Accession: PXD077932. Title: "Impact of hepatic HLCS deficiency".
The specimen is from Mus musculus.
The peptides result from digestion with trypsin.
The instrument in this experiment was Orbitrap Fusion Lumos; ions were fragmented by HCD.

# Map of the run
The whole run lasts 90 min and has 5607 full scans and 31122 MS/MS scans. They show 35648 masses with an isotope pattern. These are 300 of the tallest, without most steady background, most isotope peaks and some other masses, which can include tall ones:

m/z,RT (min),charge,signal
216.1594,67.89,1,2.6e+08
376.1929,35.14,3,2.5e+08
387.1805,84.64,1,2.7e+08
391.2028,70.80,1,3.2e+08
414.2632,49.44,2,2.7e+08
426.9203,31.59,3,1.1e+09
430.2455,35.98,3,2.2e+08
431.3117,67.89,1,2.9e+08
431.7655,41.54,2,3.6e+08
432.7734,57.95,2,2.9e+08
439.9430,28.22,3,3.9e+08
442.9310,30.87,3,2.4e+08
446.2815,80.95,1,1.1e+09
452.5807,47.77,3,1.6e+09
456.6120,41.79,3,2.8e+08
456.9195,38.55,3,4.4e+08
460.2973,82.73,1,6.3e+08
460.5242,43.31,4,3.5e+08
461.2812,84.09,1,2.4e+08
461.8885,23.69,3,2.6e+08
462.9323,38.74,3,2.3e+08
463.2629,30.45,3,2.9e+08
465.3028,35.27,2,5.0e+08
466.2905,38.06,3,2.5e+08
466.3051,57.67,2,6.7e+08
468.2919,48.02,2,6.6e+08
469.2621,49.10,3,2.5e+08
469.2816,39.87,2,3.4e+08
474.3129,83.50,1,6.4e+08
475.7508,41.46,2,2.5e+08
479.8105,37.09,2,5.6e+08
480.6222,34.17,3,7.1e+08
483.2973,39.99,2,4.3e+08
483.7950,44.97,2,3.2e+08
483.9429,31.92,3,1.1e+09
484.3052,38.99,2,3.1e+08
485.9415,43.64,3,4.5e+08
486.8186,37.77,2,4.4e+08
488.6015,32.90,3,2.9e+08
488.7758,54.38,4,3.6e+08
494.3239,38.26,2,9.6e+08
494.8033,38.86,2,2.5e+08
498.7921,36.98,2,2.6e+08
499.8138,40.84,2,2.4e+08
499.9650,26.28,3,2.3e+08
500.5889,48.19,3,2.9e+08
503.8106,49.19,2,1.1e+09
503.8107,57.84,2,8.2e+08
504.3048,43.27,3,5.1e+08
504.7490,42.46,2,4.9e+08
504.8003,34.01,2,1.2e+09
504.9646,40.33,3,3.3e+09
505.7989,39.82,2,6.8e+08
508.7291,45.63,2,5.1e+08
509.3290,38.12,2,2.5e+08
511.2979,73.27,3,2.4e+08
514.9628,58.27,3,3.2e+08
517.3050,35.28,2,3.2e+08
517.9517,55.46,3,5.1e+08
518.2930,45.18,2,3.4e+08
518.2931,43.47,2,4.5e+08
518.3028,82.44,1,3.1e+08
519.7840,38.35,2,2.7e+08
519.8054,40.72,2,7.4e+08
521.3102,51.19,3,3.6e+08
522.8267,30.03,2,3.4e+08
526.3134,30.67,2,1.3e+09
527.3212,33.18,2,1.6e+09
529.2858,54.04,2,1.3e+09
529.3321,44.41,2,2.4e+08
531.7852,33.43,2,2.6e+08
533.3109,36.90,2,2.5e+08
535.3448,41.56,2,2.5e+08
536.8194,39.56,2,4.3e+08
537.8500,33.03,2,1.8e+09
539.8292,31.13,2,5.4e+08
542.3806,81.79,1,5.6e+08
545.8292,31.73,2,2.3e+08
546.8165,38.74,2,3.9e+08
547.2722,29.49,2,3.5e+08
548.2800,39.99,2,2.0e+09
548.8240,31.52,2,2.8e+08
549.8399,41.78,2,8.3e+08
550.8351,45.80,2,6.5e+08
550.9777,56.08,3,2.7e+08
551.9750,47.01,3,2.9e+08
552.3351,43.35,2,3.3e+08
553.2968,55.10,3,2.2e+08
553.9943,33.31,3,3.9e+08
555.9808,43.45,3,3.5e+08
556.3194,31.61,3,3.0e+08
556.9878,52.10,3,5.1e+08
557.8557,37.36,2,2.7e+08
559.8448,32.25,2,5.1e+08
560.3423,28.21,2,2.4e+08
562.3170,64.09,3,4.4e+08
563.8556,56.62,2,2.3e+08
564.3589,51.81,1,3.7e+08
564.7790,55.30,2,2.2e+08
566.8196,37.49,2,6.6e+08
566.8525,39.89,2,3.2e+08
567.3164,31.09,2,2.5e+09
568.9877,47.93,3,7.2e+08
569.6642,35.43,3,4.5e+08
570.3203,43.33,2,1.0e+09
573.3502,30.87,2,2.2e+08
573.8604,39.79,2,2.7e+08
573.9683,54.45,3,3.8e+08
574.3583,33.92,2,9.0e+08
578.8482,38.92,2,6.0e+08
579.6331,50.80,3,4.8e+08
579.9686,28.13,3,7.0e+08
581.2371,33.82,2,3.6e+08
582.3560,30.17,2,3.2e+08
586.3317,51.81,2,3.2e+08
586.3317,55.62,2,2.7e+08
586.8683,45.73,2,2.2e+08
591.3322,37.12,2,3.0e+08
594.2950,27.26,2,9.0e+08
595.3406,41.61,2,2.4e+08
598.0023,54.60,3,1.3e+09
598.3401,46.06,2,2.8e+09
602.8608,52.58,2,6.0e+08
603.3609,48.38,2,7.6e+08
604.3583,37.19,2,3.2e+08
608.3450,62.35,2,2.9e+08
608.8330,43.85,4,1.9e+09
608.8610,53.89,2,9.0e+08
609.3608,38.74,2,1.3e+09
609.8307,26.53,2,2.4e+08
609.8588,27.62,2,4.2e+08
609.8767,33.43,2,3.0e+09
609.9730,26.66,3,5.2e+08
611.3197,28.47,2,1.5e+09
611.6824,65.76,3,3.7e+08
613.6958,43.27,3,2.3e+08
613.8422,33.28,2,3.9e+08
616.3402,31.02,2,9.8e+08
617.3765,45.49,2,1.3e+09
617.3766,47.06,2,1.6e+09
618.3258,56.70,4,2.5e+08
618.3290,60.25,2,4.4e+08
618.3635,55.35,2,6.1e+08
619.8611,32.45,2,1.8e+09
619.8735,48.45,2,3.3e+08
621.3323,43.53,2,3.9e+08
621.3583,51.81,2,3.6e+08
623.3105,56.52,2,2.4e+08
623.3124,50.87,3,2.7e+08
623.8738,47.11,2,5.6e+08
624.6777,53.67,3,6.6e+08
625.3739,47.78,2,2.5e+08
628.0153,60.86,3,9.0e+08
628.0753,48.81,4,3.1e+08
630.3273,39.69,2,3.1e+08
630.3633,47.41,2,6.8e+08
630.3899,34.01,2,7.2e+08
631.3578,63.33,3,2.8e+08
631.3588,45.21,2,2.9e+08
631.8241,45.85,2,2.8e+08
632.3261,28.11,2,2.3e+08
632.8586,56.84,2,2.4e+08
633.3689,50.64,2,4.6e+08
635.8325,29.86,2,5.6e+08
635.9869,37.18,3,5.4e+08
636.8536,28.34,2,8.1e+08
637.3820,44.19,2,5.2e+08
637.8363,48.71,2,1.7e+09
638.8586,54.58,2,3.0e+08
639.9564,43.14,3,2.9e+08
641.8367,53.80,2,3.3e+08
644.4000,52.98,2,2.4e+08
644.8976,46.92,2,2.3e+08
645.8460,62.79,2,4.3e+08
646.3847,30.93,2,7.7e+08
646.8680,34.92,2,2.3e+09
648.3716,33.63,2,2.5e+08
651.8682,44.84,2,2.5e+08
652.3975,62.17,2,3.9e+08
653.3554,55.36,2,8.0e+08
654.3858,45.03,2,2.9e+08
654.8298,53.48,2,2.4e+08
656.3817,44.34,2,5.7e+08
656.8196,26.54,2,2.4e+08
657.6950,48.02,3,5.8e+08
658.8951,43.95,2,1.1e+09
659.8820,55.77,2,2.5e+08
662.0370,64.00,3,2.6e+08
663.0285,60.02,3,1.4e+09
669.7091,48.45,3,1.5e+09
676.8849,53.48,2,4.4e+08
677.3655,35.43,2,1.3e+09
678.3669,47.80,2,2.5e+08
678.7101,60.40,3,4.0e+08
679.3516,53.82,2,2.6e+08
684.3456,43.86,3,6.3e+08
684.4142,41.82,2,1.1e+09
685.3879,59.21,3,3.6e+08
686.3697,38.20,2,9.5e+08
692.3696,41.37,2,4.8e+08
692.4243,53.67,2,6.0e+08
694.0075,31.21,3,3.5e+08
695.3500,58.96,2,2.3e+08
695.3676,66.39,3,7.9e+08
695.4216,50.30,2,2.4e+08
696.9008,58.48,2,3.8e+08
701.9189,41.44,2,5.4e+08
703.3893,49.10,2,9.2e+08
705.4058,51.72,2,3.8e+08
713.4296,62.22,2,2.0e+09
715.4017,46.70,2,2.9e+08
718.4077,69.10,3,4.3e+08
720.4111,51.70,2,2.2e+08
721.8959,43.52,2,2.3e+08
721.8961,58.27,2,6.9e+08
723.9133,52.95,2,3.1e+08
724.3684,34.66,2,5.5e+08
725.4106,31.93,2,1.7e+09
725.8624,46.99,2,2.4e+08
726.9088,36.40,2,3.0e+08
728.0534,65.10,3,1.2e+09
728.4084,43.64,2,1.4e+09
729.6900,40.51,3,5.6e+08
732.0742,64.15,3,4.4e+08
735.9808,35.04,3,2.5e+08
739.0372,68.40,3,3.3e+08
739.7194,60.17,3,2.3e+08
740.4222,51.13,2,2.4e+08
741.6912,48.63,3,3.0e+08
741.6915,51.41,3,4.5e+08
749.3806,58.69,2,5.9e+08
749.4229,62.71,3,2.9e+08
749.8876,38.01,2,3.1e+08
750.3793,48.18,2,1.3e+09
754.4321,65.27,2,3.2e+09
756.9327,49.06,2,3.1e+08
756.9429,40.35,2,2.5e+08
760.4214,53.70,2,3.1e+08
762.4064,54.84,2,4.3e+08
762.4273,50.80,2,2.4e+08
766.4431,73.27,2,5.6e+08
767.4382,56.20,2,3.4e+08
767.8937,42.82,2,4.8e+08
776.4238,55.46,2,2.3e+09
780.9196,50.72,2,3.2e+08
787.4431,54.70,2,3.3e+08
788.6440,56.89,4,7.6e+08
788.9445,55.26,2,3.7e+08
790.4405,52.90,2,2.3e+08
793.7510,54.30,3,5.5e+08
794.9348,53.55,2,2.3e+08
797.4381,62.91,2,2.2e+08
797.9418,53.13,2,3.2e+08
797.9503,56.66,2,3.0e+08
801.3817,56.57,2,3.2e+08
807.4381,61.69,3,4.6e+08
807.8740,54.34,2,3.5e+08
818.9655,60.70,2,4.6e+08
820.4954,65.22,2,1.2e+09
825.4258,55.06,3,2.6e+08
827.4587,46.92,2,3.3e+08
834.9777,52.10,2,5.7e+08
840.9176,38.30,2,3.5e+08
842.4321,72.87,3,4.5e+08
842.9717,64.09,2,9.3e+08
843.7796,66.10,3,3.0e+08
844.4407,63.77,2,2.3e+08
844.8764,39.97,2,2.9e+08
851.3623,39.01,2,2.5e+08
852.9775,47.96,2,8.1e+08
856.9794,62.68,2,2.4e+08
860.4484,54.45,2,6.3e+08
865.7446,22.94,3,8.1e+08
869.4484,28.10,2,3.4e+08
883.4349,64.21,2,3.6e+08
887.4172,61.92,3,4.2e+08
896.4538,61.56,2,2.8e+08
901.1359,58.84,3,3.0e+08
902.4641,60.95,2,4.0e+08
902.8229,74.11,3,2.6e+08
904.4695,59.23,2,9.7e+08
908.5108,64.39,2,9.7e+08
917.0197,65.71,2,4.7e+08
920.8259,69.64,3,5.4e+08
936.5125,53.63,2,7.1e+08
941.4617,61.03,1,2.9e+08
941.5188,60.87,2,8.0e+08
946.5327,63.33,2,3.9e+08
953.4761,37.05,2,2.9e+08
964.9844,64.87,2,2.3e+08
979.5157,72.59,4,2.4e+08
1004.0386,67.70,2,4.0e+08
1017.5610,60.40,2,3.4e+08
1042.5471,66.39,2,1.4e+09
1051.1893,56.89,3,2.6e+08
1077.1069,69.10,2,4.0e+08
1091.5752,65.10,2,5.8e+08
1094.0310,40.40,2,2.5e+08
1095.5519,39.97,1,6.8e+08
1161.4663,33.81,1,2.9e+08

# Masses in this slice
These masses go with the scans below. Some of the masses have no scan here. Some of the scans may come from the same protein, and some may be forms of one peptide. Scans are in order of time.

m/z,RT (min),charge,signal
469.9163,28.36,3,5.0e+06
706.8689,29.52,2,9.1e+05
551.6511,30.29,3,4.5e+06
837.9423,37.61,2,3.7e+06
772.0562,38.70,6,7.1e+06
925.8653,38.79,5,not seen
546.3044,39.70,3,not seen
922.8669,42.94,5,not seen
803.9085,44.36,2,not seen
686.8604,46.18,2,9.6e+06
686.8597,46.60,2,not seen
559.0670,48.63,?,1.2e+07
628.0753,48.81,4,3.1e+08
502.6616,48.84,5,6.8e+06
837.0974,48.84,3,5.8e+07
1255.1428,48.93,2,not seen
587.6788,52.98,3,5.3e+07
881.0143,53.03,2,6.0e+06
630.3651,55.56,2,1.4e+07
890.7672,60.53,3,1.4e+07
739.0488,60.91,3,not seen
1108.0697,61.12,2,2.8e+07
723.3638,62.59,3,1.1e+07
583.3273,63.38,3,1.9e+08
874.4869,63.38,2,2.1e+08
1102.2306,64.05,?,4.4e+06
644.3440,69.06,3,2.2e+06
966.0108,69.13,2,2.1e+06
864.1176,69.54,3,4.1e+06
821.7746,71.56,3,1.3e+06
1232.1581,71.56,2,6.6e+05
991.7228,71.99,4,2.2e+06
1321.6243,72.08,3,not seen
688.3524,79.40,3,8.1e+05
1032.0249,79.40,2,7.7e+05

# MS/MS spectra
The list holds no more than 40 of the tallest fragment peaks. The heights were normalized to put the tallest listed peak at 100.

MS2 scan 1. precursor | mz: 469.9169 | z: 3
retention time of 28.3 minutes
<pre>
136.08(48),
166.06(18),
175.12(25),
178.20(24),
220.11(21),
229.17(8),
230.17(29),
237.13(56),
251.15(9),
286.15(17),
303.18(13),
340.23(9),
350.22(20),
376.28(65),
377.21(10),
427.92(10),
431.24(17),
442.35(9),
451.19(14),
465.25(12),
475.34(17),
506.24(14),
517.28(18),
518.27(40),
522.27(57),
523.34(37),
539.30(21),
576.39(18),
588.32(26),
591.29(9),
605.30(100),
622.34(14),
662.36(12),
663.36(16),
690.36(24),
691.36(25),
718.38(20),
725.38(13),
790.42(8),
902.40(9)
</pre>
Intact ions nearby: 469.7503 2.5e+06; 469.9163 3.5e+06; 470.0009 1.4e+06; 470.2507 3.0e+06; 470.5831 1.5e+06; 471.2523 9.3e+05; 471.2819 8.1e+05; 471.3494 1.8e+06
What each peak is: y1 (175.12), y2 (303.18), y3 (431.24), y4 (518.27), y5 (605.30), y6 (718.38), b2 (237.13), b3 (350.22), b4 (465.25), b5 (522.27), b7 (690.36), y2-NH3 (286.15), a7 (662.36), internal HL (251.15)
First choice: VHLDGPALSSQQR (99%)

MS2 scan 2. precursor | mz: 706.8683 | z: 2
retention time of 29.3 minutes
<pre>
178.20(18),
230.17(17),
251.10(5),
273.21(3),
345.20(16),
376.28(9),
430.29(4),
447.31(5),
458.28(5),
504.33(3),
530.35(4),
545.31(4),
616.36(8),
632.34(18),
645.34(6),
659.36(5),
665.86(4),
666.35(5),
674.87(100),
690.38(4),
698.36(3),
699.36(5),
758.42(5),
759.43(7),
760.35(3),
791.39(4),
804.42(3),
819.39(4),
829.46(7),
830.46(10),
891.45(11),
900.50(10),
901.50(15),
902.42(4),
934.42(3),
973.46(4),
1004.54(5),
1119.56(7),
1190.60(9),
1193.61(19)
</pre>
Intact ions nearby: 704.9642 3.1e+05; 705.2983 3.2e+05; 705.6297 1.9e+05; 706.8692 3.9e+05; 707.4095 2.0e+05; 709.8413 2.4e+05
What each peak is: y1 (376.28), y2 (447.31), b1 (345.20), b2 (458.28), b3 (545.31), b4 (659.36), b5 (819.39), y3-CH4SO (530.35), y4-CH4SO (690.38), y5-CH4SO (804.42), y6-CH4SO (891.45), y7-CH4SO (1004.54), b6-CH4SO (902.42), b7-CH4SO (973.46), a2 (430.29), a5 (791.39), precursor-CH4SO++ (674.87), precursor-NH3++ (698.36), tag ion (230.17)
First choice: [+229.1629]-DISNC[+57.0215]M[+15.9949]AK[+229.1629] (90%)

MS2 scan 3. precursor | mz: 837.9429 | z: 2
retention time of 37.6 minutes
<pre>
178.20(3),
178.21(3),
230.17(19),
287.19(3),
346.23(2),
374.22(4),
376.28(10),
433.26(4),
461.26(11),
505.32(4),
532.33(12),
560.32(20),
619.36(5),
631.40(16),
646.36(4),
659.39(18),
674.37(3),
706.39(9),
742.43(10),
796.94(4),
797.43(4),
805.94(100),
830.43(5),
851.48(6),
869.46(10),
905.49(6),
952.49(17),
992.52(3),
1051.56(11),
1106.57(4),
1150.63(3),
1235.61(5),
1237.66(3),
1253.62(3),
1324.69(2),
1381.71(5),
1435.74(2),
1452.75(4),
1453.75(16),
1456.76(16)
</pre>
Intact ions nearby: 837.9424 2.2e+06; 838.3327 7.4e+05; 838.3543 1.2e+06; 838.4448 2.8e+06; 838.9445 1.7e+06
What each peak is: y1 (376.28), y2 (505.32), y3 (619.36), y4 (706.39), y5 (869.46), b1 (287.19), b2 (374.22), b3 (461.26), b4 (560.32), b5 (659.39), y6-CH4SO (952.49), y7-CH4SO (1051.56), y8-CH4SO (1150.63), y9-CH4SO (1237.66), y10-CH4SO (1324.69), b6-CH4SO (742.43), b7-CH4SO (905.49), b8-CH4SO (992.52), b9-CH4SO (1106.57), b10-CH4SO (1235.61), a2 (346.23), a3 (433.26), a4 (532.33), a5 (631.40), precursor-CH4SO++ (805.94), tag ion (230.17)
First choice: [+229.1629]-GSSVVM[+15.9949]YSNEK[+229.1629] (99%)

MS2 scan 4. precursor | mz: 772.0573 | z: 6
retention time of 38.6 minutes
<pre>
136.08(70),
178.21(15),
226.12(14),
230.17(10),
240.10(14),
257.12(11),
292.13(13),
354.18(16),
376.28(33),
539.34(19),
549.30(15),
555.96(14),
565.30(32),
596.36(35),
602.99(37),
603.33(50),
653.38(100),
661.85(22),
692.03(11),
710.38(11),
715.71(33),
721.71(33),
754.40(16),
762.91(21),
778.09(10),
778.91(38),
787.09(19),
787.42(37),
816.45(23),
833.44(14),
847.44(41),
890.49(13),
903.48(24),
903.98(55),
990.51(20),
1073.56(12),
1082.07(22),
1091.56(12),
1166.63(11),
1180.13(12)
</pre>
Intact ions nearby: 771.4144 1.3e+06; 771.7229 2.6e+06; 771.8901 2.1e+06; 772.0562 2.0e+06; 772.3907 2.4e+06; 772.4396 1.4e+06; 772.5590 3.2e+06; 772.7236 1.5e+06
What each peak is: y1 (376.28), y2 (539.34), y3 (596.36), y4 (653.38), y5 (816.45), y6 (903.48), y7 (990.51), y8 (1091.56), b7++ (549.30), b9++ (661.85), b10++ (710.38), b11++ (778.91), b12++ (847.44), b12+++ (565.30), b13++ (903.98), b13+++ (602.99), b17++ (1082.07), b17+++ (721.71), b19++ (1180.13), b19+++ (787.09), internal QP (226.12), internal QQ (257.12), internal YQ (292.13), internal QQP (354.18), imm(Y) (136.08), tag ion (230.17), b13+++ 13C (603.33), b19+++ 13C (787.42)
First choice: [+229.1629]-RPTEQQQPQPHHIPTSAPVYQQPQQQQM[+15.9949]TSSYGGYK[+229.1629] isolated at M+2 (80%); else [+229.1629]-RPTEQQQPQPHHIPTSAPVYQQP[+15.9949]QQQQMTSSYGGYK[+229.1629] isolated at M+2 (5%); else none of these (15%)
The site of the modification is ambiguous.

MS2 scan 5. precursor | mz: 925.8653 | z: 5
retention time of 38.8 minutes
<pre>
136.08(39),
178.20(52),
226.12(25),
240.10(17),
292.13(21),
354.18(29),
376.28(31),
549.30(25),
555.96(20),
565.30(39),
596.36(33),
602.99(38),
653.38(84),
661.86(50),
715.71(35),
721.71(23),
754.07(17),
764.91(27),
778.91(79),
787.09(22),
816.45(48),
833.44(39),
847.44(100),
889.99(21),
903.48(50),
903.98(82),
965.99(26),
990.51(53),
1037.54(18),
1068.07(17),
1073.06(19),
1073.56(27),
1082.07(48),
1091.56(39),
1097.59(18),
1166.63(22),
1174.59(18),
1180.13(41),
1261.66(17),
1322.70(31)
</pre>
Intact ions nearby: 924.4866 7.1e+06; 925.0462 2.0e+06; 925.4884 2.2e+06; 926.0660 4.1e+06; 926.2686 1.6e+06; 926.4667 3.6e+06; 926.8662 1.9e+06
What each peak is: y1 (376.28), y3 (596.36), y4 (653.38), y5 (816.45), y6 (903.48), y7 (990.51), y8 (1091.56), b7 (1097.59), b7++ (549.30), b9 (1322.70), b9++ (661.86), b11++ (778.91), b12++ (847.44), b12+++ (565.30), b13++ (903.98), b13+++ (602.99), b17++ (1082.07), b17+++ (721.71), b18+++ (754.07), b19++ (1180.13), b19+++ (787.09), b20++ (1261.66), y9-CH4SO (1174.59), b16-H2O++ (1037.54), b17-H2O++ (1073.06), internal QP (226.12), internal YQ (292.13), internal QQP (354.18), imm(Y) (136.08), b17-H2O++ 13C (1073.56)
First choice: [+229.1629]-RPTEQQQPQPHHIPTSAPVYQQPQQQQM[+15.9949]TSSYGGYK[+229.1629] (90%)

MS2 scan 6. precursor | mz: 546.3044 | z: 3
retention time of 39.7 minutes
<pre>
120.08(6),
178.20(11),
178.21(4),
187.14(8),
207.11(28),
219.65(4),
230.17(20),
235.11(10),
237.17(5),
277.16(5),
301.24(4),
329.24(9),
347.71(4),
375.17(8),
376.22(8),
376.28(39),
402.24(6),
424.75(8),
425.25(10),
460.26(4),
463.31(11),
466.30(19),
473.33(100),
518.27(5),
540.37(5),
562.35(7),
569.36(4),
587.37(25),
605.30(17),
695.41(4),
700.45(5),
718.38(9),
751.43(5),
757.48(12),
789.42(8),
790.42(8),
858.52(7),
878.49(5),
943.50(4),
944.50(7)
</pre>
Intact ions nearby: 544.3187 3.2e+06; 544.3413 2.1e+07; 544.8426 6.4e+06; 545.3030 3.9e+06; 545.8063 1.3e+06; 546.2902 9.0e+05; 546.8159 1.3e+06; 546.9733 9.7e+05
Relative to scan 1, this peptide measures about 229.16 Da heavier. Recurring here: that scan's y4, y5 and y6. Moved by the same mass: scan 1's b2 to 466.30, b5 to 751.43.
What each peak is: y4 (518.27), y5 (605.30), y6 (718.38), y7 (789.42), y9 (943.50), b1 (329.24), b2 (466.30), b4++ (347.71), b5 (751.43), b5++ (376.22), b6++ (424.75), a1 (301.24), tag ion (230.17), y7 13C (790.42)
First choice: [+229.1629]-VHLDGPALSSQQR (99%)

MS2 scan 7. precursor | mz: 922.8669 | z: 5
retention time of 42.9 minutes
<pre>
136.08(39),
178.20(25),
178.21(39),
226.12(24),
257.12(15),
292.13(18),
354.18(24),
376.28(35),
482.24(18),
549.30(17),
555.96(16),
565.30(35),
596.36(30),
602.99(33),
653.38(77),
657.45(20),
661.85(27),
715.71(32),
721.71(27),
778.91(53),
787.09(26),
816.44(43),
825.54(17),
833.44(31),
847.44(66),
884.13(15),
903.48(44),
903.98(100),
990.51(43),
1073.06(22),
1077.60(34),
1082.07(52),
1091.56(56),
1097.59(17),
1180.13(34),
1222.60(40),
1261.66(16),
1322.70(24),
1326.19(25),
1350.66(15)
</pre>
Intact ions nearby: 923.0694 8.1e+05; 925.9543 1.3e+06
What each peak is: y1 (376.28), y3 (596.36), y4 (653.38), y5 (816.44), y6 (903.48), y7 (990.51), y8 (1091.56), y9 (1222.60), y10 (1350.66), b7 (1097.59), b7++ (549.30), b9 (1322.70), b9++ (661.85), b11++ (778.91), b12++ (847.44), b12+++ (565.30), b13++ (903.98), b13+++ (602.99), b17++ (1082.07), b17+++ (721.71), b19++ (1180.13), b19+++ (787.09), b20++ (1261.66), b21+++ (884.13), b17-H2O++ (1073.06), internal QP (226.12), internal QQ (257.12), internal YQ (292.13), internal QQP (354.18), internal QQQP (482.24), imm(Y) (136.08)
First choice: [+229.1629]-RPTEQQQPQPHHIPTSAPVYQQPQQQQMTSSYGGYK[+229.1629] isolated at M+1 (95%)

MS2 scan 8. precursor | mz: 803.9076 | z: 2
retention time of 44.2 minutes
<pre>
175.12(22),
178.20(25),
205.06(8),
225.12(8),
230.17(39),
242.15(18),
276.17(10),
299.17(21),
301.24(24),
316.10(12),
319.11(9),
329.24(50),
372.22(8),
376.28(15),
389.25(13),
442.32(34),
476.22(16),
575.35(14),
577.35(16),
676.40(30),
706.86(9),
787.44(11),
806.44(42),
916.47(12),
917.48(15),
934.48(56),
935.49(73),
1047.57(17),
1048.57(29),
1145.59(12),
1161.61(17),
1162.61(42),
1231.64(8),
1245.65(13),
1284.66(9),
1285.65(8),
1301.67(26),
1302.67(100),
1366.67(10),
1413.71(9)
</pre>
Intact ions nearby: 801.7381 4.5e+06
What each peak is: y1 (175.12), y2 (276.17), y3 (389.25), y5 (575.35), y6 (676.40), y8 (934.48), y9 (1047.57), y10 (1161.61), b2 (242.15), b3 (299.17), y3-NH3 (372.22), y8-H2O (916.47), y12-CH4SO (1301.67), b2-NH3 (225.12), internal GM[+15.9949]N (319.11)
First choice: LQGM[+15.9949]NLEETSVLTR (99%)

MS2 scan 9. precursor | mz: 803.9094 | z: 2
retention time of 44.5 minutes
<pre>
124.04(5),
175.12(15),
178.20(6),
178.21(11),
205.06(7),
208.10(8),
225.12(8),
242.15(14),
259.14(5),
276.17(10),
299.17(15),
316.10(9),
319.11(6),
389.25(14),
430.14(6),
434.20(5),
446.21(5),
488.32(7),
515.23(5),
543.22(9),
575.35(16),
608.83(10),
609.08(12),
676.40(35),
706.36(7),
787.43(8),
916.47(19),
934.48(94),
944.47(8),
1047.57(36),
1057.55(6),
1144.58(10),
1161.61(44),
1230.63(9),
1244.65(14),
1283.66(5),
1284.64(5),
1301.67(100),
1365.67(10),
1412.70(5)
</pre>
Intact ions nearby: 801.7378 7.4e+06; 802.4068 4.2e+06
The same precursor as scan 8 and at about the same time. The peaks in common include that scan's y1, y2, y3, y5, y6, y8, y9 and y10.
What each peak is: y1 (175.12), y2 (276.17), y3 (389.25), y4 (488.32), y5 (575.35), y6 (676.40), y8 (934.48), y9 (1047.57), y10 (1161.61), y12 (1365.67), b2 (242.15), b3 (299.17), b4 (446.21), y2-NH3 (259.14), y7-H2O (787.43), y8-H2O (916.47), y10-NH3 (1144.58), y11-CH4SO (1244.65), y12-CH4SO (1301.67), b2-NH3 (225.12), b5-NH3 (543.22), internal GM[+15.9949] (205.06), internal GM[+15.9949]N (319.11)
First choice: LQGM[+15.9949]NLEETSVLTR (99%)

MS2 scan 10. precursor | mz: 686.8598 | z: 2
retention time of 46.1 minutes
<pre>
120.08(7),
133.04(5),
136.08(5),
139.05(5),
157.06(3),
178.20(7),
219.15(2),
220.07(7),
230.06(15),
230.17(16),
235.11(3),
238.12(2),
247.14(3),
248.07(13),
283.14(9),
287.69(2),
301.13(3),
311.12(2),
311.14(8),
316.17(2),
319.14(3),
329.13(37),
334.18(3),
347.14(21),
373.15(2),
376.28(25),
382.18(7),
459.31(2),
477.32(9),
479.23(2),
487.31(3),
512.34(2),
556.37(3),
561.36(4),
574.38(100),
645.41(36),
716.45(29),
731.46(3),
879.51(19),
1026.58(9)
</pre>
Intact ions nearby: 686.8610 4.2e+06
What each peak is: y1 (376.28), y2 (477.32), y3 (574.38), y4 (645.41), y5 (716.45), y6 (879.51), y7 (1026.58), b2 (248.07), b3 (347.14), y2-H2O (459.31), y3-H2O (556.37), b2-H2O (230.06), b3-H2O (329.13), a1 (133.04), a2 (220.07), a3 (319.14), internal VF-CO (219.15), internal YA (235.11), internal VF (247.14), internal FY-CO (283.14), internal FY (311.14), internal SVF-H2O (316.17), internal SVF (334.18), internal FYA (382.18), imm(F) (120.08), imm(Y) (136.08), tag ion (230.17)
First choice: C[+57.0215]SVFYAAPTK[+229.1629] (99%)

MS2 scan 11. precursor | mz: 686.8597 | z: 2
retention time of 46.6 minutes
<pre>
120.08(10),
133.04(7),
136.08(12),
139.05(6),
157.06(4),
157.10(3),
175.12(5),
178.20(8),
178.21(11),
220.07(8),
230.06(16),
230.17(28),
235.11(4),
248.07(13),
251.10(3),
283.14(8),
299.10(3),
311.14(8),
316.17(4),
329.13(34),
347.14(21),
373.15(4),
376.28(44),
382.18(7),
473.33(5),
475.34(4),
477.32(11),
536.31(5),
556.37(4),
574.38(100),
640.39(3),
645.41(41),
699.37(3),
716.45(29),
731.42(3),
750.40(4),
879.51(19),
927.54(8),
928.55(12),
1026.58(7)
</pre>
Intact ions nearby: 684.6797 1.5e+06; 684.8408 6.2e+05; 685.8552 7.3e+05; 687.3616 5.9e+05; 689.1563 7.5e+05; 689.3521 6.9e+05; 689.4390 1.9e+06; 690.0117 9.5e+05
The same precursor as scan 10 and at about the same time. Shared peaks include that scan's b3, y1, y2, y3, y4, y5, y6 and y7.
What each peak is: y1 (376.28), y2 (477.32), y3 (574.38), y4 (645.41), y5 (716.45), y6 (879.51), y7 (1026.58), b2 (248.07), b3 (347.14), y3-H2O (556.37), b2-H2O (230.06), b3-H2O (329.13), a1 (133.04), a2 (220.07), internal YA (235.11), internal FY-CO (283.14), internal FY (311.14), internal FYA (382.18), imm(F) (120.08), imm(Y) (136.08), tag ion (230.17)
First choice: C[+57.0215]SVFYAAPTK[+229.1629] (99%)

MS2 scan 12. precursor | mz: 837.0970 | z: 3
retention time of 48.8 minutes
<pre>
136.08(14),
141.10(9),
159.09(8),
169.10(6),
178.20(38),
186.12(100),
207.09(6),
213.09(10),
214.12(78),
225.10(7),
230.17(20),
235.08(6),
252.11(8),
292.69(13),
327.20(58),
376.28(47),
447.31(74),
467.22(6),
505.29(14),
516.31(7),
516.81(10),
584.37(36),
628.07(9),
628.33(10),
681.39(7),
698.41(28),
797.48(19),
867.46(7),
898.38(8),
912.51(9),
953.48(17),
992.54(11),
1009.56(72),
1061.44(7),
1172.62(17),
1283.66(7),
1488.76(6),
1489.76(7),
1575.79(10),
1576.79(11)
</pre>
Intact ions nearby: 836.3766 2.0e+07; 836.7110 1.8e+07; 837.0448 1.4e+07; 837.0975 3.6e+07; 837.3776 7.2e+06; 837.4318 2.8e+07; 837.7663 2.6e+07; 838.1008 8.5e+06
What each peak is: y1 (376.28), y2 (447.31), y3 (584.37), y3++ (292.69), y4 (698.41), y5 (797.48), y6 (912.51), y7 (1009.56), y7++ (505.29), y8 (1172.62), y11 (1488.76), y12 (1575.79), b2 (214.12), b3 (327.20), y4-NH3 (681.39), y7-NH3 (992.54), y9-NH3 (1283.66), a2 (186.12), internal HS-H2O (207.09), internal PD (213.09), internal HS (225.10), internal NH (252.11), imm(Y) (136.08), imm(W) (159.09), tag ion (230.17), y11 13C (1489.76), y12 13C (1576.79)
First choice: NVIIWGNHSSTQYPDVNHAK[+229.1629] (99%)

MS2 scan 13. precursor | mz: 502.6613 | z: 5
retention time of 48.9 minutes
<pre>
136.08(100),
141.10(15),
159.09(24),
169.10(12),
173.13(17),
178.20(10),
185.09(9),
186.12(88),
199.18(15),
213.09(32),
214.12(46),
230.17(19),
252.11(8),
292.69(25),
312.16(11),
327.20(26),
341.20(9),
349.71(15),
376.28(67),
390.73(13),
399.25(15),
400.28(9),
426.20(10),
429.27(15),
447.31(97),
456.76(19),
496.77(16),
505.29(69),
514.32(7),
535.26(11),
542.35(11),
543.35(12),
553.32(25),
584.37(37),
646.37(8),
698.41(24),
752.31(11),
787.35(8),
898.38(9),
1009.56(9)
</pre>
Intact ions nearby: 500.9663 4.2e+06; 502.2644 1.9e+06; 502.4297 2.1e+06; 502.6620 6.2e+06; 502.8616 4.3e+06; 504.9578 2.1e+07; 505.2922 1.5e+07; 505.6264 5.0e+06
The same neutral mass as scan 12, in a different charge state and at about the same time. Shared peaks include scan 12's b3, y1, y2, y3, y3++, y4, y7 and y7++.
What each peak is: y1 (376.28), y2 (447.31), y3 (584.37), y3++ (292.69), y4 (698.41), y4++ (349.71), y5++ (399.25), y6++ (456.76), y7 (1009.56), y7++ (505.29), b2 (214.12), b3 (327.20), y4-NH3++ (341.20), y5-NH3++ (390.73), y7-NH3++ (496.77), a2 (186.12), internal PD-CO (185.09), internal PD (213.09), internal NH (252.11), internal PDV (312.16), internal PDVN (426.20), imm(Y) (136.08), imm(W) (159.09), tag ion (230.17)
First choice: NVIIWGNHSSTQYPDVNHAK[+229.1629] (90%)

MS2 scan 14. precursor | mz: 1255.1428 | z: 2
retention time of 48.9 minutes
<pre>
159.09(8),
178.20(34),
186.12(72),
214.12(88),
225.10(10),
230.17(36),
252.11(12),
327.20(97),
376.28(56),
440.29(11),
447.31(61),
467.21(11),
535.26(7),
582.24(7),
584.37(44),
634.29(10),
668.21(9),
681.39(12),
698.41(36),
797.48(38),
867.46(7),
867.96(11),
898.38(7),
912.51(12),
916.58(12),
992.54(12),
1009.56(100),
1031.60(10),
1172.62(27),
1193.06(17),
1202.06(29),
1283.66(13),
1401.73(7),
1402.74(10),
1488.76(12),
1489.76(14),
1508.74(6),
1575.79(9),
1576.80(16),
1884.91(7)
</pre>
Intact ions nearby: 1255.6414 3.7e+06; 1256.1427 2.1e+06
Same neutral mass as scan 13, in a different charge state and at about the same time. Shared peaks include scan 13's b2, b3, y1, y2, y3, y4 and y7.
What each peak is: y1 (376.28), y2 (447.31), y3 (584.37), y4 (698.41), y5 (797.48), y6 (912.51), y7 (1009.56), y8 (1172.62), y10 (1401.73), y11 (1488.76), y12 (1575.79), b2 (214.12), b3 (327.20), b4 (440.29), y4-NH3 (681.39), y7-NH3 (992.54), y9-NH3 (1283.66), a2 (186.12), internal HS (225.10), internal NH (252.11), internal PDVNHA (634.29), imm(W) (159.09), tag ion (230.17), y10 13C (1402.74), y11 13C (1489.76), y12 13C (1576.80)
First choice: NVIIWGNHSSTQYPDVNHAK[+229.1629] (99%)

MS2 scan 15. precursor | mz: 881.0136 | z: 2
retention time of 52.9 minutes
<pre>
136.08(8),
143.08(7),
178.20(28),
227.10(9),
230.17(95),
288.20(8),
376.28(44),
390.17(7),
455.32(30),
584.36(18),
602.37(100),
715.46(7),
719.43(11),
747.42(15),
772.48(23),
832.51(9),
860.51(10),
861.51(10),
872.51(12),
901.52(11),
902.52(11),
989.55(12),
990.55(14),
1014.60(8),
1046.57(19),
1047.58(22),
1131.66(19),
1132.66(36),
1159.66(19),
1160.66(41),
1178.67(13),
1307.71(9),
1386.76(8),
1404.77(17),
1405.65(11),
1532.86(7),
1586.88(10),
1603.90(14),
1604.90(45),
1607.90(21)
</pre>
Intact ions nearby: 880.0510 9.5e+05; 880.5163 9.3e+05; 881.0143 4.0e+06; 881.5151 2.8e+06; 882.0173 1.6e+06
What each peak is: y1 (376.28), y3 (602.37), y4 (715.46), y5 (772.48), y6 (901.52), y7 (1014.60), b2 (455.32), b3 (584.36), b4 (747.42), b5 (860.51), b6 (989.55), b7 (1046.57), b8 (1159.66), a4 (719.43), a5 (832.51), a8 (1131.66), precursor-NH3++ (872.51), internal PE (227.10), internal PEY (390.17), imm(Y) (136.08), tag ion (230.17), b5 13C (861.51), y6 13C (902.52), b6 13C (990.55), b7 13C (1047.58)
First choice: K[+229.1629]PEYLEGLPEK[+229.1629] (98%)

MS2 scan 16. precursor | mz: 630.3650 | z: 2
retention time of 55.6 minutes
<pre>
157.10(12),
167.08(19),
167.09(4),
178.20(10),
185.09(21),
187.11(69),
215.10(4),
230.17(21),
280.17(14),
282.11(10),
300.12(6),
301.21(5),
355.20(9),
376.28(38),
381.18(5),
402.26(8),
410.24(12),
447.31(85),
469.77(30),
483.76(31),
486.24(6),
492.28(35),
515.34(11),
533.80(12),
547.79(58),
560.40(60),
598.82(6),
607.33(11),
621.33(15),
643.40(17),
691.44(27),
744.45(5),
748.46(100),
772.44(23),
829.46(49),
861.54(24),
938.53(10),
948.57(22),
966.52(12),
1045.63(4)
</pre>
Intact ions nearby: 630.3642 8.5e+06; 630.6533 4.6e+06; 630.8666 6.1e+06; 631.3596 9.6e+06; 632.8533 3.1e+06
What each peak is: y1 (376.28), y2 (447.31), y3 (560.40), y4 (691.44), y5 (748.46), y6 (861.54), y7 (948.57), y8 (1045.63), b2 (215.10), b4-H2O (381.18), a2 (187.11), internal PS-CO (157.10), internal PS-H2O (167.08), internal PS (185.09), internal DPS-H2O (282.11), internal DPS (300.12), internal PSLG (355.20), internal PSLGM (486.24), tag ion (230.17)
First choice: VDPSLGMIAK[+229.1629] (99%)

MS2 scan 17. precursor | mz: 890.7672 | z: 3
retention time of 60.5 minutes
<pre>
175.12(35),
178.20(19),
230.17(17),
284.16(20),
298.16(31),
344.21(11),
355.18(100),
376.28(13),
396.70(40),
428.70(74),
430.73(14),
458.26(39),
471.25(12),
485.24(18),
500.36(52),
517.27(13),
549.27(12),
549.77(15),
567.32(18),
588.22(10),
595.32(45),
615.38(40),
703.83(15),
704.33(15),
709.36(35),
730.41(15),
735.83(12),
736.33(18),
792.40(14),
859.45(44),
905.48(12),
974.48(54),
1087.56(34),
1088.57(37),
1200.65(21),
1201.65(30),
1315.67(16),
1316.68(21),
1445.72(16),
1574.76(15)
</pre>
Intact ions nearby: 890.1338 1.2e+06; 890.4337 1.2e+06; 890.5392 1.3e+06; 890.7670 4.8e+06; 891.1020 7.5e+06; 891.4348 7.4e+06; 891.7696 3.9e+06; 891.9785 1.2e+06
What each peak is: y1 (175.12), y4 (500.36), y5 (615.38), y6 (730.41), y7 (859.45), y8 (974.48), y9 (1087.56), y10 (1200.65), y11 (1315.67), b1 (344.21), b2 (458.26), b3 (595.32), b3++ (298.16), b4 (709.36), b4++ (355.18), b5++ (428.70), b6++ (485.24), b7++ (549.27), b10++ (735.83), b5-CH4SO (792.40), b6-CH4SO (905.48), a3 (567.32), internal EDLI (471.25), tag ion (230.17), b7++ 13C (549.77), b10++ 13C (736.33), y9 13C (1088.57), y10 13C (1201.65), y11 13C (1316.68)
First choice: [+229.1629]-NNHNM[+15.9949]LQEEDLIDEDDILVR (99%)

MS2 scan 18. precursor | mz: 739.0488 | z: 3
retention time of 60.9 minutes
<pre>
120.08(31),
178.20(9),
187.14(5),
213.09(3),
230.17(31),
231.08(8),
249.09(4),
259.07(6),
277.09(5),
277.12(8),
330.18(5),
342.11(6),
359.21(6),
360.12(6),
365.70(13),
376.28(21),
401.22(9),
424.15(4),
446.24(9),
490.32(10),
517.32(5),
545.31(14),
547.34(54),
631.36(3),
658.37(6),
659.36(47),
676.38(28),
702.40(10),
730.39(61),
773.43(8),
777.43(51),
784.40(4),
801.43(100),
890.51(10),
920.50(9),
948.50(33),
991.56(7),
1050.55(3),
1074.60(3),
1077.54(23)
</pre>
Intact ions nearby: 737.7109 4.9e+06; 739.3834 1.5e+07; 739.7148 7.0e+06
What each peak is: y1 (376.28), y2 (490.32), y3 (547.34), y4 (676.38), y5 (777.43), y6 (890.51), y7 (991.56), b1 (359.21), b2 (446.24), b3 (545.31), b4 (659.36), b5 (730.39), b6 (801.43), b7 (948.50), b8 (1077.54), y4-H2O (658.37), y4-NH3++ (330.18), y8-CH4SO (1074.60), b6-NH3 (784.40), a3 (517.32), a4 (631.36), a5 (702.40), a6 (773.43), a7 (920.50), internal M[+15.9949]T-H2O (231.08), internal M[+15.9949]T (249.09), internal EM[+15.9949]-H2O (259.07), internal EM[+15.9949] (277.09), internal FE (277.12), internal FEM[+15.9949] (424.15), imm(F) (120.08), tag ion (230.17)
First choice: [+229.1629]-ESVNAAFEM[+15.9949]TLTEGNK[+229.1629] (99%)

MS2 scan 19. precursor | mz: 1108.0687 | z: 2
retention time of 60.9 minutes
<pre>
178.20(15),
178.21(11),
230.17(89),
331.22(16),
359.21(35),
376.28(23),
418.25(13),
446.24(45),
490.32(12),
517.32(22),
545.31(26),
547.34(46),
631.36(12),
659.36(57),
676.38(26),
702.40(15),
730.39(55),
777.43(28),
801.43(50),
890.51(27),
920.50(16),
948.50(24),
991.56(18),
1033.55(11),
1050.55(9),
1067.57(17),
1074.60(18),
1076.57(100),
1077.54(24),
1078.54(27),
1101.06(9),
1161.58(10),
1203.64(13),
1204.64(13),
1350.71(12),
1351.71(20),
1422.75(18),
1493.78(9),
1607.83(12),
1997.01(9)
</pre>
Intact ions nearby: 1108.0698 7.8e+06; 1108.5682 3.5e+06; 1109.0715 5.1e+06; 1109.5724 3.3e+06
Same neutral mass as scan 18, in a different charge state and at about the same time. Shared peaks include scan 18's b8, y1, y2, y3, y4, y5, y6 and y7.
What each peak is: y1 (376.28), y2 (490.32), y3 (547.34), y4 (676.38), y5 (777.43), y6 (890.51), y7 (991.56), b1 (359.21), b2 (446.24), b3 (545.31), b4 (659.36), b5 (730.39), b6 (801.43), b7 (948.50), b8 (1077.54), y8-CH4SO (1074.60), y9-CH4SO (1203.64), y10-CH4SO (1350.71), a1 (331.22), a2 (418.25), a3 (517.32), a4 (631.36), a5 (702.40), a7 (920.50), tag ion (230.17), b8 13C (1078.54), y9-CH4SO 13C (1204.64)
First choice: [+229.1629]-ESVNAAFEM[+15.9949]TLTEGNK[+229.1629] (99%)

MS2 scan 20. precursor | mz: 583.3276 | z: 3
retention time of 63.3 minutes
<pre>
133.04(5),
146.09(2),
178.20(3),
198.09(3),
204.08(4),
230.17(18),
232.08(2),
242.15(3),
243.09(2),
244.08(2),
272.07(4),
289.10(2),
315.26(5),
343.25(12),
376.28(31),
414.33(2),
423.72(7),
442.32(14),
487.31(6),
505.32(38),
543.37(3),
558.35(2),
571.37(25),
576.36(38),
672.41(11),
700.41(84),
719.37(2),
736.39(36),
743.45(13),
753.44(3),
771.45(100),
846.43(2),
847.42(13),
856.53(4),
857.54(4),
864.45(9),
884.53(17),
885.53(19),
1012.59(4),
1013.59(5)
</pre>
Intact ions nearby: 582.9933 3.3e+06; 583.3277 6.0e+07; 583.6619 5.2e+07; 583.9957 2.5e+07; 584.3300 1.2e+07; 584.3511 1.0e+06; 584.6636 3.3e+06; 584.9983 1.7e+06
What each peak is: y1 (376.28), y2 (505.32), y3 (576.36), y4 (736.39), y5 (864.45), b1 (343.25), b2 (442.32), b3 (571.37), b4 (700.41), b5 (771.45), b6 (884.53), b7 (1012.59), y2-H2O (487.31), y3-H2O (558.35), y4-NH3 (719.37), y5-H2O (846.43), y5-NH3 (847.42), y5-H2O++ (423.72), b5-H2O (753.44), a1 (315.26), a2 (414.33), a3 (543.37), a4 (672.41), a5 (743.45), a6 (856.53), internal C[+57.0215]A-CO (204.08), internal C[+57.0215]A (232.08), internal IQ (242.15), internal QC[+57.0215] (289.10), imm(C(cam)) (133.04), tag ion (230.17), b6 13C (885.53)
First choice: [+229.1629]-LVEEAIQC[+57.0215]AEK[+229.1629] (99%)

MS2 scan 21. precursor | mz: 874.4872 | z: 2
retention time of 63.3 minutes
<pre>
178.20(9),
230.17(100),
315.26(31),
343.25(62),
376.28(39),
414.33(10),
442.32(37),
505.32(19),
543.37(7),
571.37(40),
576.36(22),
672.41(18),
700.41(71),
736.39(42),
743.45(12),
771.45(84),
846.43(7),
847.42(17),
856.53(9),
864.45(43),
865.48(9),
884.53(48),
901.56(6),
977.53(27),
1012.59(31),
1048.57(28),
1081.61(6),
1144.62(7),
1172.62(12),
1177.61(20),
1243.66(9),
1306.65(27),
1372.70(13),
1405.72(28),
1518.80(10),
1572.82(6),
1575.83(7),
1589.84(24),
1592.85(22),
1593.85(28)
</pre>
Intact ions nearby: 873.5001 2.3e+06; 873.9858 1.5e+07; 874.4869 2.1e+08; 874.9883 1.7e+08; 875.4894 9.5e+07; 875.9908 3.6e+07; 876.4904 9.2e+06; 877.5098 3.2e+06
The same neutral mass as scan 20, in a different charge state and at about the same time. The peaks in common include that scan's b5, b6, b7, y1, y2, y3, y4 and y5.
What each peak is: y1 (376.28), y2 (505.32), y3 (576.36), y4 (736.39), y5 (864.45), y6 (977.53), y7 (1048.57), y8 (1177.61), y9 (1306.65), y10 (1405.72), b1 (343.25), b2 (442.32), b3 (571.37), b4 (700.41), b5 (771.45), b6 (884.53), b7 (1012.59), b8 (1172.62), b9 (1243.66), b10 (1372.70), y5-H2O (846.43), y5-NH3 (847.42), a1 (315.26), a2 (414.33), a3 (543.37), a4 (672.41), a5 (743.45), a6 (856.53), a8 (1144.62), precursor-H2O++ (865.48), tag ion (230.17)
First choice: [+229.1629]-LVEEAIQC[+57.0215]AEK[+229.1629] (99%)

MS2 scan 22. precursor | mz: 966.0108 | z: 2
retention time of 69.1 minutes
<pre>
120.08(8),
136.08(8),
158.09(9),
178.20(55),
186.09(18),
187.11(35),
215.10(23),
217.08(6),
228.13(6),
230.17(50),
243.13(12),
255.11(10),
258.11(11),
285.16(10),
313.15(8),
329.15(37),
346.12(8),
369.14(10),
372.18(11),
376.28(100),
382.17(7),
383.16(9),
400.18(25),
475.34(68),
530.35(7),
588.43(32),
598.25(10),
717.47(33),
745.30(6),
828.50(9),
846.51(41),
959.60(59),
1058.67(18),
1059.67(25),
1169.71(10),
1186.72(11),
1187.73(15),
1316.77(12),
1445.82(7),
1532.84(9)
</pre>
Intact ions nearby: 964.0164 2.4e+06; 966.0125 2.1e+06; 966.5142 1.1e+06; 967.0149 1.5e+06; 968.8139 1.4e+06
What each peak is: y1 (376.28), y2 (475.34), y3 (588.43), y4 (717.47), y5 (846.51), y6 (959.60), y7 (1058.67), y8 (1186.72), b2 (215.10), b3 (329.15), b4 (400.18), b7 (745.30), y5-H2O (828.50), y8-NH3 (1169.71), b4-H2O (382.17), b4-NH3 (383.16), b6-H2O (598.25), a2 (187.11), internal NA-CO (158.09), internal NA (186.09), internal SE (217.08), internal QV (228.13), internal LE (243.13), internal EQ (258.11), internal VNA (285.16), internal SEE (346.12), internal LEE (372.18), tag ion (230.17), y8 13C (1187.73)
First choice: DVNASEEQVLEEIVK[+229.1629] (99%)

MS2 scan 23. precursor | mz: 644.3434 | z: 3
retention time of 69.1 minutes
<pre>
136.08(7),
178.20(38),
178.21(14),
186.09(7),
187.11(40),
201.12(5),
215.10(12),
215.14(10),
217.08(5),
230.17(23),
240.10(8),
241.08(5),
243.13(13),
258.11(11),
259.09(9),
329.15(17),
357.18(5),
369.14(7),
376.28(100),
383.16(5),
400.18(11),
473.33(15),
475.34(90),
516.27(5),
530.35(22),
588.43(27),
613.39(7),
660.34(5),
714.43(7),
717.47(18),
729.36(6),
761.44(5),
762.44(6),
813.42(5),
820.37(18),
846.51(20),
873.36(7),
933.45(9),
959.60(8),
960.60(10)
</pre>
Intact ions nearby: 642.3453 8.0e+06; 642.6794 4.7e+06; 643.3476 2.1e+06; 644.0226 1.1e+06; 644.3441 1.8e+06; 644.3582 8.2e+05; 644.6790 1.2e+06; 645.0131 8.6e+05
Same neutral mass as scan 22, at another charge and at about the same time. Recurring here: that scan's b3, b4, y1, y2, y3, y4, y5 and y6.
What each peak is: y1 (376.28), y2 (475.34), y3 (588.43), y4 (717.47), y5 (846.51), y6 (959.60), b2 (215.10), b3 (329.15), b4 (400.18), b8 (873.36), b4-NH3 (383.16), a2 (187.11), internal NA (186.09), internal LE-CO (215.14), internal SE (217.08), internal EQ-H2O (240.10), internal EE-H2O (241.08), internal LE (243.13), internal EQ (258.11), internal EE (259.09), internal EQV (357.18), tag ion (230.17), y6 13C (960.60)
First choice: DVNASEEQVLEEIVK[+229.1629] (99%)

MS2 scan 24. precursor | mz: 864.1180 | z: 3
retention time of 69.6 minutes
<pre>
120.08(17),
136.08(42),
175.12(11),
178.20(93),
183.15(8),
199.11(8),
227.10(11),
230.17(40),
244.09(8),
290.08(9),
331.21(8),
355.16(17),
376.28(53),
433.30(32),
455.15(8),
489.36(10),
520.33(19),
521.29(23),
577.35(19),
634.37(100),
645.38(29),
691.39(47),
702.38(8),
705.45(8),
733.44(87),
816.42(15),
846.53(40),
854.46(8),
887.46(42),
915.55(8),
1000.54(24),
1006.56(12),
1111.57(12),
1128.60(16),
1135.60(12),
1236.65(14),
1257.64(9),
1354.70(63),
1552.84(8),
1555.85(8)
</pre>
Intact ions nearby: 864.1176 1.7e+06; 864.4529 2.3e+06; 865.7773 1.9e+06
What each peak is: y1 (175.12), y3 (331.21), y6 (702.38), y7 (816.42), y8 (887.46), y9 (1000.54), y10 (1128.60), y11 (1257.64), y12 (1354.70), b3 (521.29), b4 (634.37), b5 (733.44), b6 (846.53), b7 (1006.56), b8 (1135.60), b9 (1236.65), y10-NH3 (1111.57), a5 (705.45), internal TP (199.11), internal PE (227.10), internal C[+57.0215]E (290.08), internal PEQ (355.16), imm(Y) (136.08), tag ion (230.17)
First choice: [+229.1629]-YGALVIC[+57.0215]ETPEQIANLEEVGR (99%)

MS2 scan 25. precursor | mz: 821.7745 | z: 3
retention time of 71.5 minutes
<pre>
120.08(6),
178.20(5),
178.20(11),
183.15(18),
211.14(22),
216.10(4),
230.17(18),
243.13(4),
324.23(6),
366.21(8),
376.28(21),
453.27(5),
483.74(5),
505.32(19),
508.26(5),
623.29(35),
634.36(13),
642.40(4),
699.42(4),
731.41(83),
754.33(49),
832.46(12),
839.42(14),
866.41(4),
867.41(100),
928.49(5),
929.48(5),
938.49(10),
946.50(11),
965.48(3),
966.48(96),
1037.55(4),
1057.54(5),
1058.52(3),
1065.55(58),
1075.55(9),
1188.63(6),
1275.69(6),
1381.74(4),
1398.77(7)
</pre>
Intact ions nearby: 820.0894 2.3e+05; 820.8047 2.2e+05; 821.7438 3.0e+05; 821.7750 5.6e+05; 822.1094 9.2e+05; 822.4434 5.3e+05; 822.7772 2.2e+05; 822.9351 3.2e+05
What each peak is: y1 (376.28), y2 (505.32), y3 (634.36), y4 (731.41), y4++ (366.21), y5 (832.46), y6 (946.50), y7 (1075.55), y8 (1188.63), y10 (1398.77), b2 (508.26), b3 (623.29), b4 (754.33), b5 (867.41), b6 (966.48), b7 (1065.55), b9 (1275.69), y6-H2O (928.49), y6-NH3 (929.48), y7-H2O (1057.54), y7-NH3 (1058.52), y10-NH3 (1381.74), a5 (839.42), a6 (938.49), a7 (1037.55), internal PI-CO (183.15), internal PI (211.14), internal NT (216.10), internal IE (243.13), internal PII (324.23), internal PIIE (453.27), tag ion (230.17)
First choice: [+229.1629]-YDDMLVVPIIENTPEEK[+229.1629] (99%)

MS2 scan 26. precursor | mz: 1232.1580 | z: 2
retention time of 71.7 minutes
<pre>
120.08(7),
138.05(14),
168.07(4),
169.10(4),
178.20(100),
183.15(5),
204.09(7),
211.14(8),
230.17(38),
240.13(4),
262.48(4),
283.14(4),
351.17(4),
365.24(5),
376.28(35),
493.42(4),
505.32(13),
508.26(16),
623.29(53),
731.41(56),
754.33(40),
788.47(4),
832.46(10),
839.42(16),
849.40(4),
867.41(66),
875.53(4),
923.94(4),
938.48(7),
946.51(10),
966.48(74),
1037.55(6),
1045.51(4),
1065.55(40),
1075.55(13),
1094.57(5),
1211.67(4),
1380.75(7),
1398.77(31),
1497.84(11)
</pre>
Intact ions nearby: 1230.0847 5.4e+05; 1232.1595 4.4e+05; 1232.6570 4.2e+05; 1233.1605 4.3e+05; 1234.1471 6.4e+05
The same neutral mass as scan 25, at another charge and at about the same time. Shared peaks include scan 25's b7, y1, y2, y4, y5, y6, y7 and y10.
What each peak is: y1 (376.28), y2 (505.32), y4 (731.41), y5 (832.46), y6 (946.51), y7 (1075.55), y10 (1398.77), y11 (1497.84), b2 (508.26), b3 (623.29), b4 (754.33), b5 (867.41), b6 (966.48), b7 (1065.55), y10-H2O (1380.75), b5-H2O (849.40), a1 (365.24), a5 (839.42), a6 (938.48), a7 (1037.55), internal PI-CO (183.15), internal PI (211.14), tag ion (230.17)
First choice: [+229.1629]-YDDMLVVPIIENTPEEK[+229.1629] (99%)

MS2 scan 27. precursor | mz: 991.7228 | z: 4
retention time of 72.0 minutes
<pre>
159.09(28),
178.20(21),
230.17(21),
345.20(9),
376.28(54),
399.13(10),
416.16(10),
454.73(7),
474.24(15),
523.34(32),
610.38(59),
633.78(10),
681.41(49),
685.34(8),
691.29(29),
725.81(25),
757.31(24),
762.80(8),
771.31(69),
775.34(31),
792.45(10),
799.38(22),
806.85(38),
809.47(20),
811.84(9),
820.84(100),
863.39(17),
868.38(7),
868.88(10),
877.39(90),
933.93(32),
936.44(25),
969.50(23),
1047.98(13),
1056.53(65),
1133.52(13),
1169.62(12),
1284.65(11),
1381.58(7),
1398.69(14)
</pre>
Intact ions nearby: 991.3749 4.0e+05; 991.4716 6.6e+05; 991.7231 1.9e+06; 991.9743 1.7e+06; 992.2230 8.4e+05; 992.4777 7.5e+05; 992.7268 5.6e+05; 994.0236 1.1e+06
What each peak is: y1 (376.28), y2 (523.34), y3 (610.38), y4 (681.41), y5 (809.47), y6 (969.50), y7 (1056.53), y8 (1169.62), y9 (1284.65), y10 (1398.69), b1 (345.20), b2 (474.24), b4 (685.34), b5 (799.38), b6 (936.44), b10++ (633.78), b11 (1381.58), b11++ (691.29), b12++ (771.31), b13++ (820.84), b14++ (877.39), b15++ (933.93), b17++ (1047.98), b19++ (1133.52), y5-NH3 (792.45), b12-NH3++ (762.80), b13-H2O++ (811.84), b14-H2O++ (868.38), b14-NH3++ (868.88), internal WND (416.16), imm(W) (159.09), tag ion (230.17)
First choice: [+229.1629]-DEPNNHGSGEDC[+57.0215]VIILDNGLWNDISC[+57.0215]QASFK[+229.1629] isolated at M+1 (98%)

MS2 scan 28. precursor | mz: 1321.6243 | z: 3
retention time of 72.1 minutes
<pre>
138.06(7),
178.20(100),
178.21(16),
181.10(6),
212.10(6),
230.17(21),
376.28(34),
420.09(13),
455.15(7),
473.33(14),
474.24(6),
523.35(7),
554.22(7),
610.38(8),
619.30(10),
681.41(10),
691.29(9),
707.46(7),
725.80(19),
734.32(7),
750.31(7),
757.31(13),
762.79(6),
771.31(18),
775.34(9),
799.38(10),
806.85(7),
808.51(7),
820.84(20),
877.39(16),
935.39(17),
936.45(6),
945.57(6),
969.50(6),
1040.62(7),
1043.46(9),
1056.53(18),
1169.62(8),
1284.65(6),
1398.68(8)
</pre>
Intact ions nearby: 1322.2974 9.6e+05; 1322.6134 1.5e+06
What each peak is: y1 (376.28), y2 (523.35), y3 (610.38), y4 (681.41), y6 (969.50), y7 (1056.53), y8 (1169.62), y9 (1284.65), y10 (1398.68), b2 (474.24), b5 (799.38), b6 (936.45), b11++ (691.29), b12++ (771.31), b13++ (820.84), b14++ (877.39), b12-NH3++ (762.79), tag ion (230.17)
First choice: [+229.1629]-DEPNNHGSGEDC[+57.0215]VIILDNGLWNDISC[+57.0215]QASFK[+229.1629] (99%)

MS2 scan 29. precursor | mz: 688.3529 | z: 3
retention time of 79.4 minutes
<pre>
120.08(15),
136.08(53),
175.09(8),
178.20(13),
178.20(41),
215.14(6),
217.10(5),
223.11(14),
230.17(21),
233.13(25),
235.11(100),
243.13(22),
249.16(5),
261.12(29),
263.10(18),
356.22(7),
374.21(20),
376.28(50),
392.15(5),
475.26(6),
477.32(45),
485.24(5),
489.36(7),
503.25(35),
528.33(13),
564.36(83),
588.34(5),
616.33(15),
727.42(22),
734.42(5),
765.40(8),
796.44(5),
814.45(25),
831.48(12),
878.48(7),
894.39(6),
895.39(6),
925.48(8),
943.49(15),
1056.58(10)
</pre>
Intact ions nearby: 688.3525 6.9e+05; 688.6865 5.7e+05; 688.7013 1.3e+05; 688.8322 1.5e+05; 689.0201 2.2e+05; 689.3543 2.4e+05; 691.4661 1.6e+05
What each peak is: y1 (376.28), y2 (477.32), y3 (564.36), y4 (727.42), y5 (814.45), y6 (943.49), y7 (1056.58), b2 (263.10), b3 (392.15), b7 (894.39), y5-H2O (796.44), y6-H2O (925.48), a2 (235.11), internal LE-CO (215.14), internal PY-CO (233.13), internal LE (243.13), internal PY (261.12), internal LEI (356.22), internal PYL (374.21), internal EPYL (503.25), internal PYLEI (616.33), imm(F) (120.08), imm(Y) (136.08), tag ion (230.17), b7 13C (895.39)
First choice: DFEPYLEILESYSTK[+229.1629] (99%)

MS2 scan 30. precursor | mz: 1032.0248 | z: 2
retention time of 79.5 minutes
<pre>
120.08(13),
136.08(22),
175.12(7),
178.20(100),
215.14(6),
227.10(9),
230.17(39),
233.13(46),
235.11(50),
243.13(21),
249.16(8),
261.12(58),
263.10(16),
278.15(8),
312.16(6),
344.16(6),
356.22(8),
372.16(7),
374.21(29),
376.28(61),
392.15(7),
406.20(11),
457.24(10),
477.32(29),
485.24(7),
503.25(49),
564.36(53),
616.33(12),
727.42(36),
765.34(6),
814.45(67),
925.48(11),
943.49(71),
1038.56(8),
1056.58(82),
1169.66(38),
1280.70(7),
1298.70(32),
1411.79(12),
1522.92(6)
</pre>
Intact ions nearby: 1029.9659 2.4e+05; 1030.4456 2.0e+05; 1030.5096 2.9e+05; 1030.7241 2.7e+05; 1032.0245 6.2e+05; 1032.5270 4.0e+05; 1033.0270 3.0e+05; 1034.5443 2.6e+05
The same neutral mass as scan 29, at another charge and at about the same time. Recurring here: that scan's b3, y1, y2, y3, y4, y5, y6 and y7.
What each peak is: y1 (376.28), y2 (477.32), y3 (564.36), y4 (727.42), y5 (814.45), y6 (943.49), y7 (1056.58), y8 (1169.66), y9 (1298.70), y10 (1411.79), b2 (263.10), b3 (392.15), b6 (765.34), y6-H2O (925.48), y7-H2O (1038.56), y9-H2O (1280.70), a2 (235.11), internal LE-CO (215.14), internal EP (227.10), internal PY-CO (233.13), internal LE (243.13), internal PY (261.12), internal LEI (356.22), internal PYL (374.21), internal YLE (406.20), internal EPYL (503.25), internal PYLEI (616.33), imm(F) (120.08), imm(Y) (136.08), tag ion (230.17)
First choice: DFEPYLEILESYSTK[+229.1629] (99%)

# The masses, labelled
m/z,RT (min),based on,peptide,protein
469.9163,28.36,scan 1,VHLDGPALSSQQR,Tymp
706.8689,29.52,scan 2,[+229.1629]-DISNC[+57.0215]M[+15.9949]AK[+229.1629],Cemip2
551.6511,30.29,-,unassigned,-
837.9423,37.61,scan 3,[+229.1629]-GSSVVM[+15.9949]YSNEK[+229.1629],Sgpl1
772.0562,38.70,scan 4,[+229.1629]-RPTEQQQPQPHHIPTSAPVYQQPQQQQM[+15.9949]TSSYGGYK[+229.1629] isolated at M+2 (site uncertain),Lasp1
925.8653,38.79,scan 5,[+229.1629]-RPTEQQQPQPHHIPTSAPVYQQPQQQQM[+15.9949]TSSYGGYK[+229.1629],Lasp1
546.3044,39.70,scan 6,[+229.1629]-VHLDGPALSSQQR,Tymp
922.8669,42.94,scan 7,[+229.1629]-RPTEQQQPQPHHIPTSAPVYQQPQQQQMTSSYGGYK[+229.1629] isolated at M+1,Lasp1
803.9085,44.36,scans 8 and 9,LQGM[+15.9949]NLEETSVLTR,Tymp
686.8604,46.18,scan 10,C[+57.0215]SVFYAAPTK[+229.1629],C4b (or a close relative)
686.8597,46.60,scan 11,C[+57.0215]SVFYAAPTK[+229.1629],C4b (or a close relative)
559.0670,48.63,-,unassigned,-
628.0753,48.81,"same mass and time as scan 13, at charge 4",NVIIWGNHSSTQYPDVNHAK[+229.1629],Mdh1
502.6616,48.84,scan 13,NVIIWGNHSSTQYPDVNHAK[+229.1629],Mdh1
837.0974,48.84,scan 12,NVIIWGNHSSTQYPDVNHAK[+229.1629],Mdh1
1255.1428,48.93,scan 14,NVIIWGNHSSTQYPDVNHAK[+229.1629],Mdh1
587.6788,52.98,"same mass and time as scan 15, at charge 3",K[+229.1629]PEYLEGLPEK[+229.1629],Gstm2
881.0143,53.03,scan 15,K[+229.1629]PEYLEGLPEK[+229.1629],Gstm2
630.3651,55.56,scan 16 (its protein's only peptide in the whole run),VDPSLGMIAK[+229.1629],Cpt1a (rests on one peptide)
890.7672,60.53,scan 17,[+229.1629]-NNHNM[+15.9949]LQEEDLIDEDDILVR,C4b
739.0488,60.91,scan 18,[+229.1629]-ESVNAAFEM[+15.9949]TLTEGNK[+229.1629],Echs1
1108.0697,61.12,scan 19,[+229.1629]-ESVNAAFEM[+15.9949]TLTEGNK[+229.1629],Echs1
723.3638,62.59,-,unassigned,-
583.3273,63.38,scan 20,[+229.1629]-LVEEAIQC[+57.0215]AEK[+229.1629],Echs1
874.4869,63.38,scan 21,[+229.1629]-LVEEAIQC[+57.0215]AEK[+229.1629],Echs1
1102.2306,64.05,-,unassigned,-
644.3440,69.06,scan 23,DVNASEEQVLEEIVK[+229.1629],Acss3
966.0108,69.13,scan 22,DVNASEEQVLEEIVK[+229.1629],Acss3
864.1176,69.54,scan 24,[+229.1629]-YGALVIC[+57.0215]ETPEQIANLEEVGR,Tsfm
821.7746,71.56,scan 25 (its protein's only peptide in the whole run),[+229.1629]-YDDMLVVPIIENTPEEK[+229.1629],Apip (rests on one peptide)
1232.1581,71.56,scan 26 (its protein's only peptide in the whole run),[+229.1629]-YDDMLVVPIIENTPEEK[+229.1629],Apip (rests on one peptide)
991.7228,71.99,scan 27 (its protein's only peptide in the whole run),[+229.1629]-DEPNNHGSGEDC[+57.0215]VIILDNGLWNDISC[+57.0215]QASFK[+229.1629] isolated at M+1,Mbl1 (rests on one peptide)
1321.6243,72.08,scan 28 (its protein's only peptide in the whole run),[+229.1629]-DEPNNHGSGEDC[+57.0215]VIILDNGLWNDISC[+57.0215]QASFK[+229.1629],Mbl1 (rests on one peptide)
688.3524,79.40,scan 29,DFEPYLEILESYSTK[+229.1629],Sgpl1
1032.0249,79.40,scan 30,DFEPYLEILESYSTK[+229.1629],Sgpl1

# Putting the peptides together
- Scans 1, 6, 8 and 9: 2 peptides of Thymidine phosphorylase (Tymp, Q99N42). These scans cover residues 66-79 and 426-438 of its 471 residues.
- Scans 3, 29 and 30: 2 peptides of Sphingosine-1-phosphate lyase 1 (Sgpl1, Q8R0X7). These scans cover residues 11-25 and 360-370 of its 568 residues.
- Scans 10, 11 and 17: 2 peptides of Complement C4-B (C4b, P01029). These scans cover residues 754-773 and 1560-1569 of its 1738 residues. 1 of the peptides could also come from a close relative.
- Scans 18, 19, 20 and 21: 2 peptides of Enoyl-CoA hydratase, mitochondrial (Echs1, Q8BH95). These scans cover residues 218-228 and 242-257 of its 290 residues.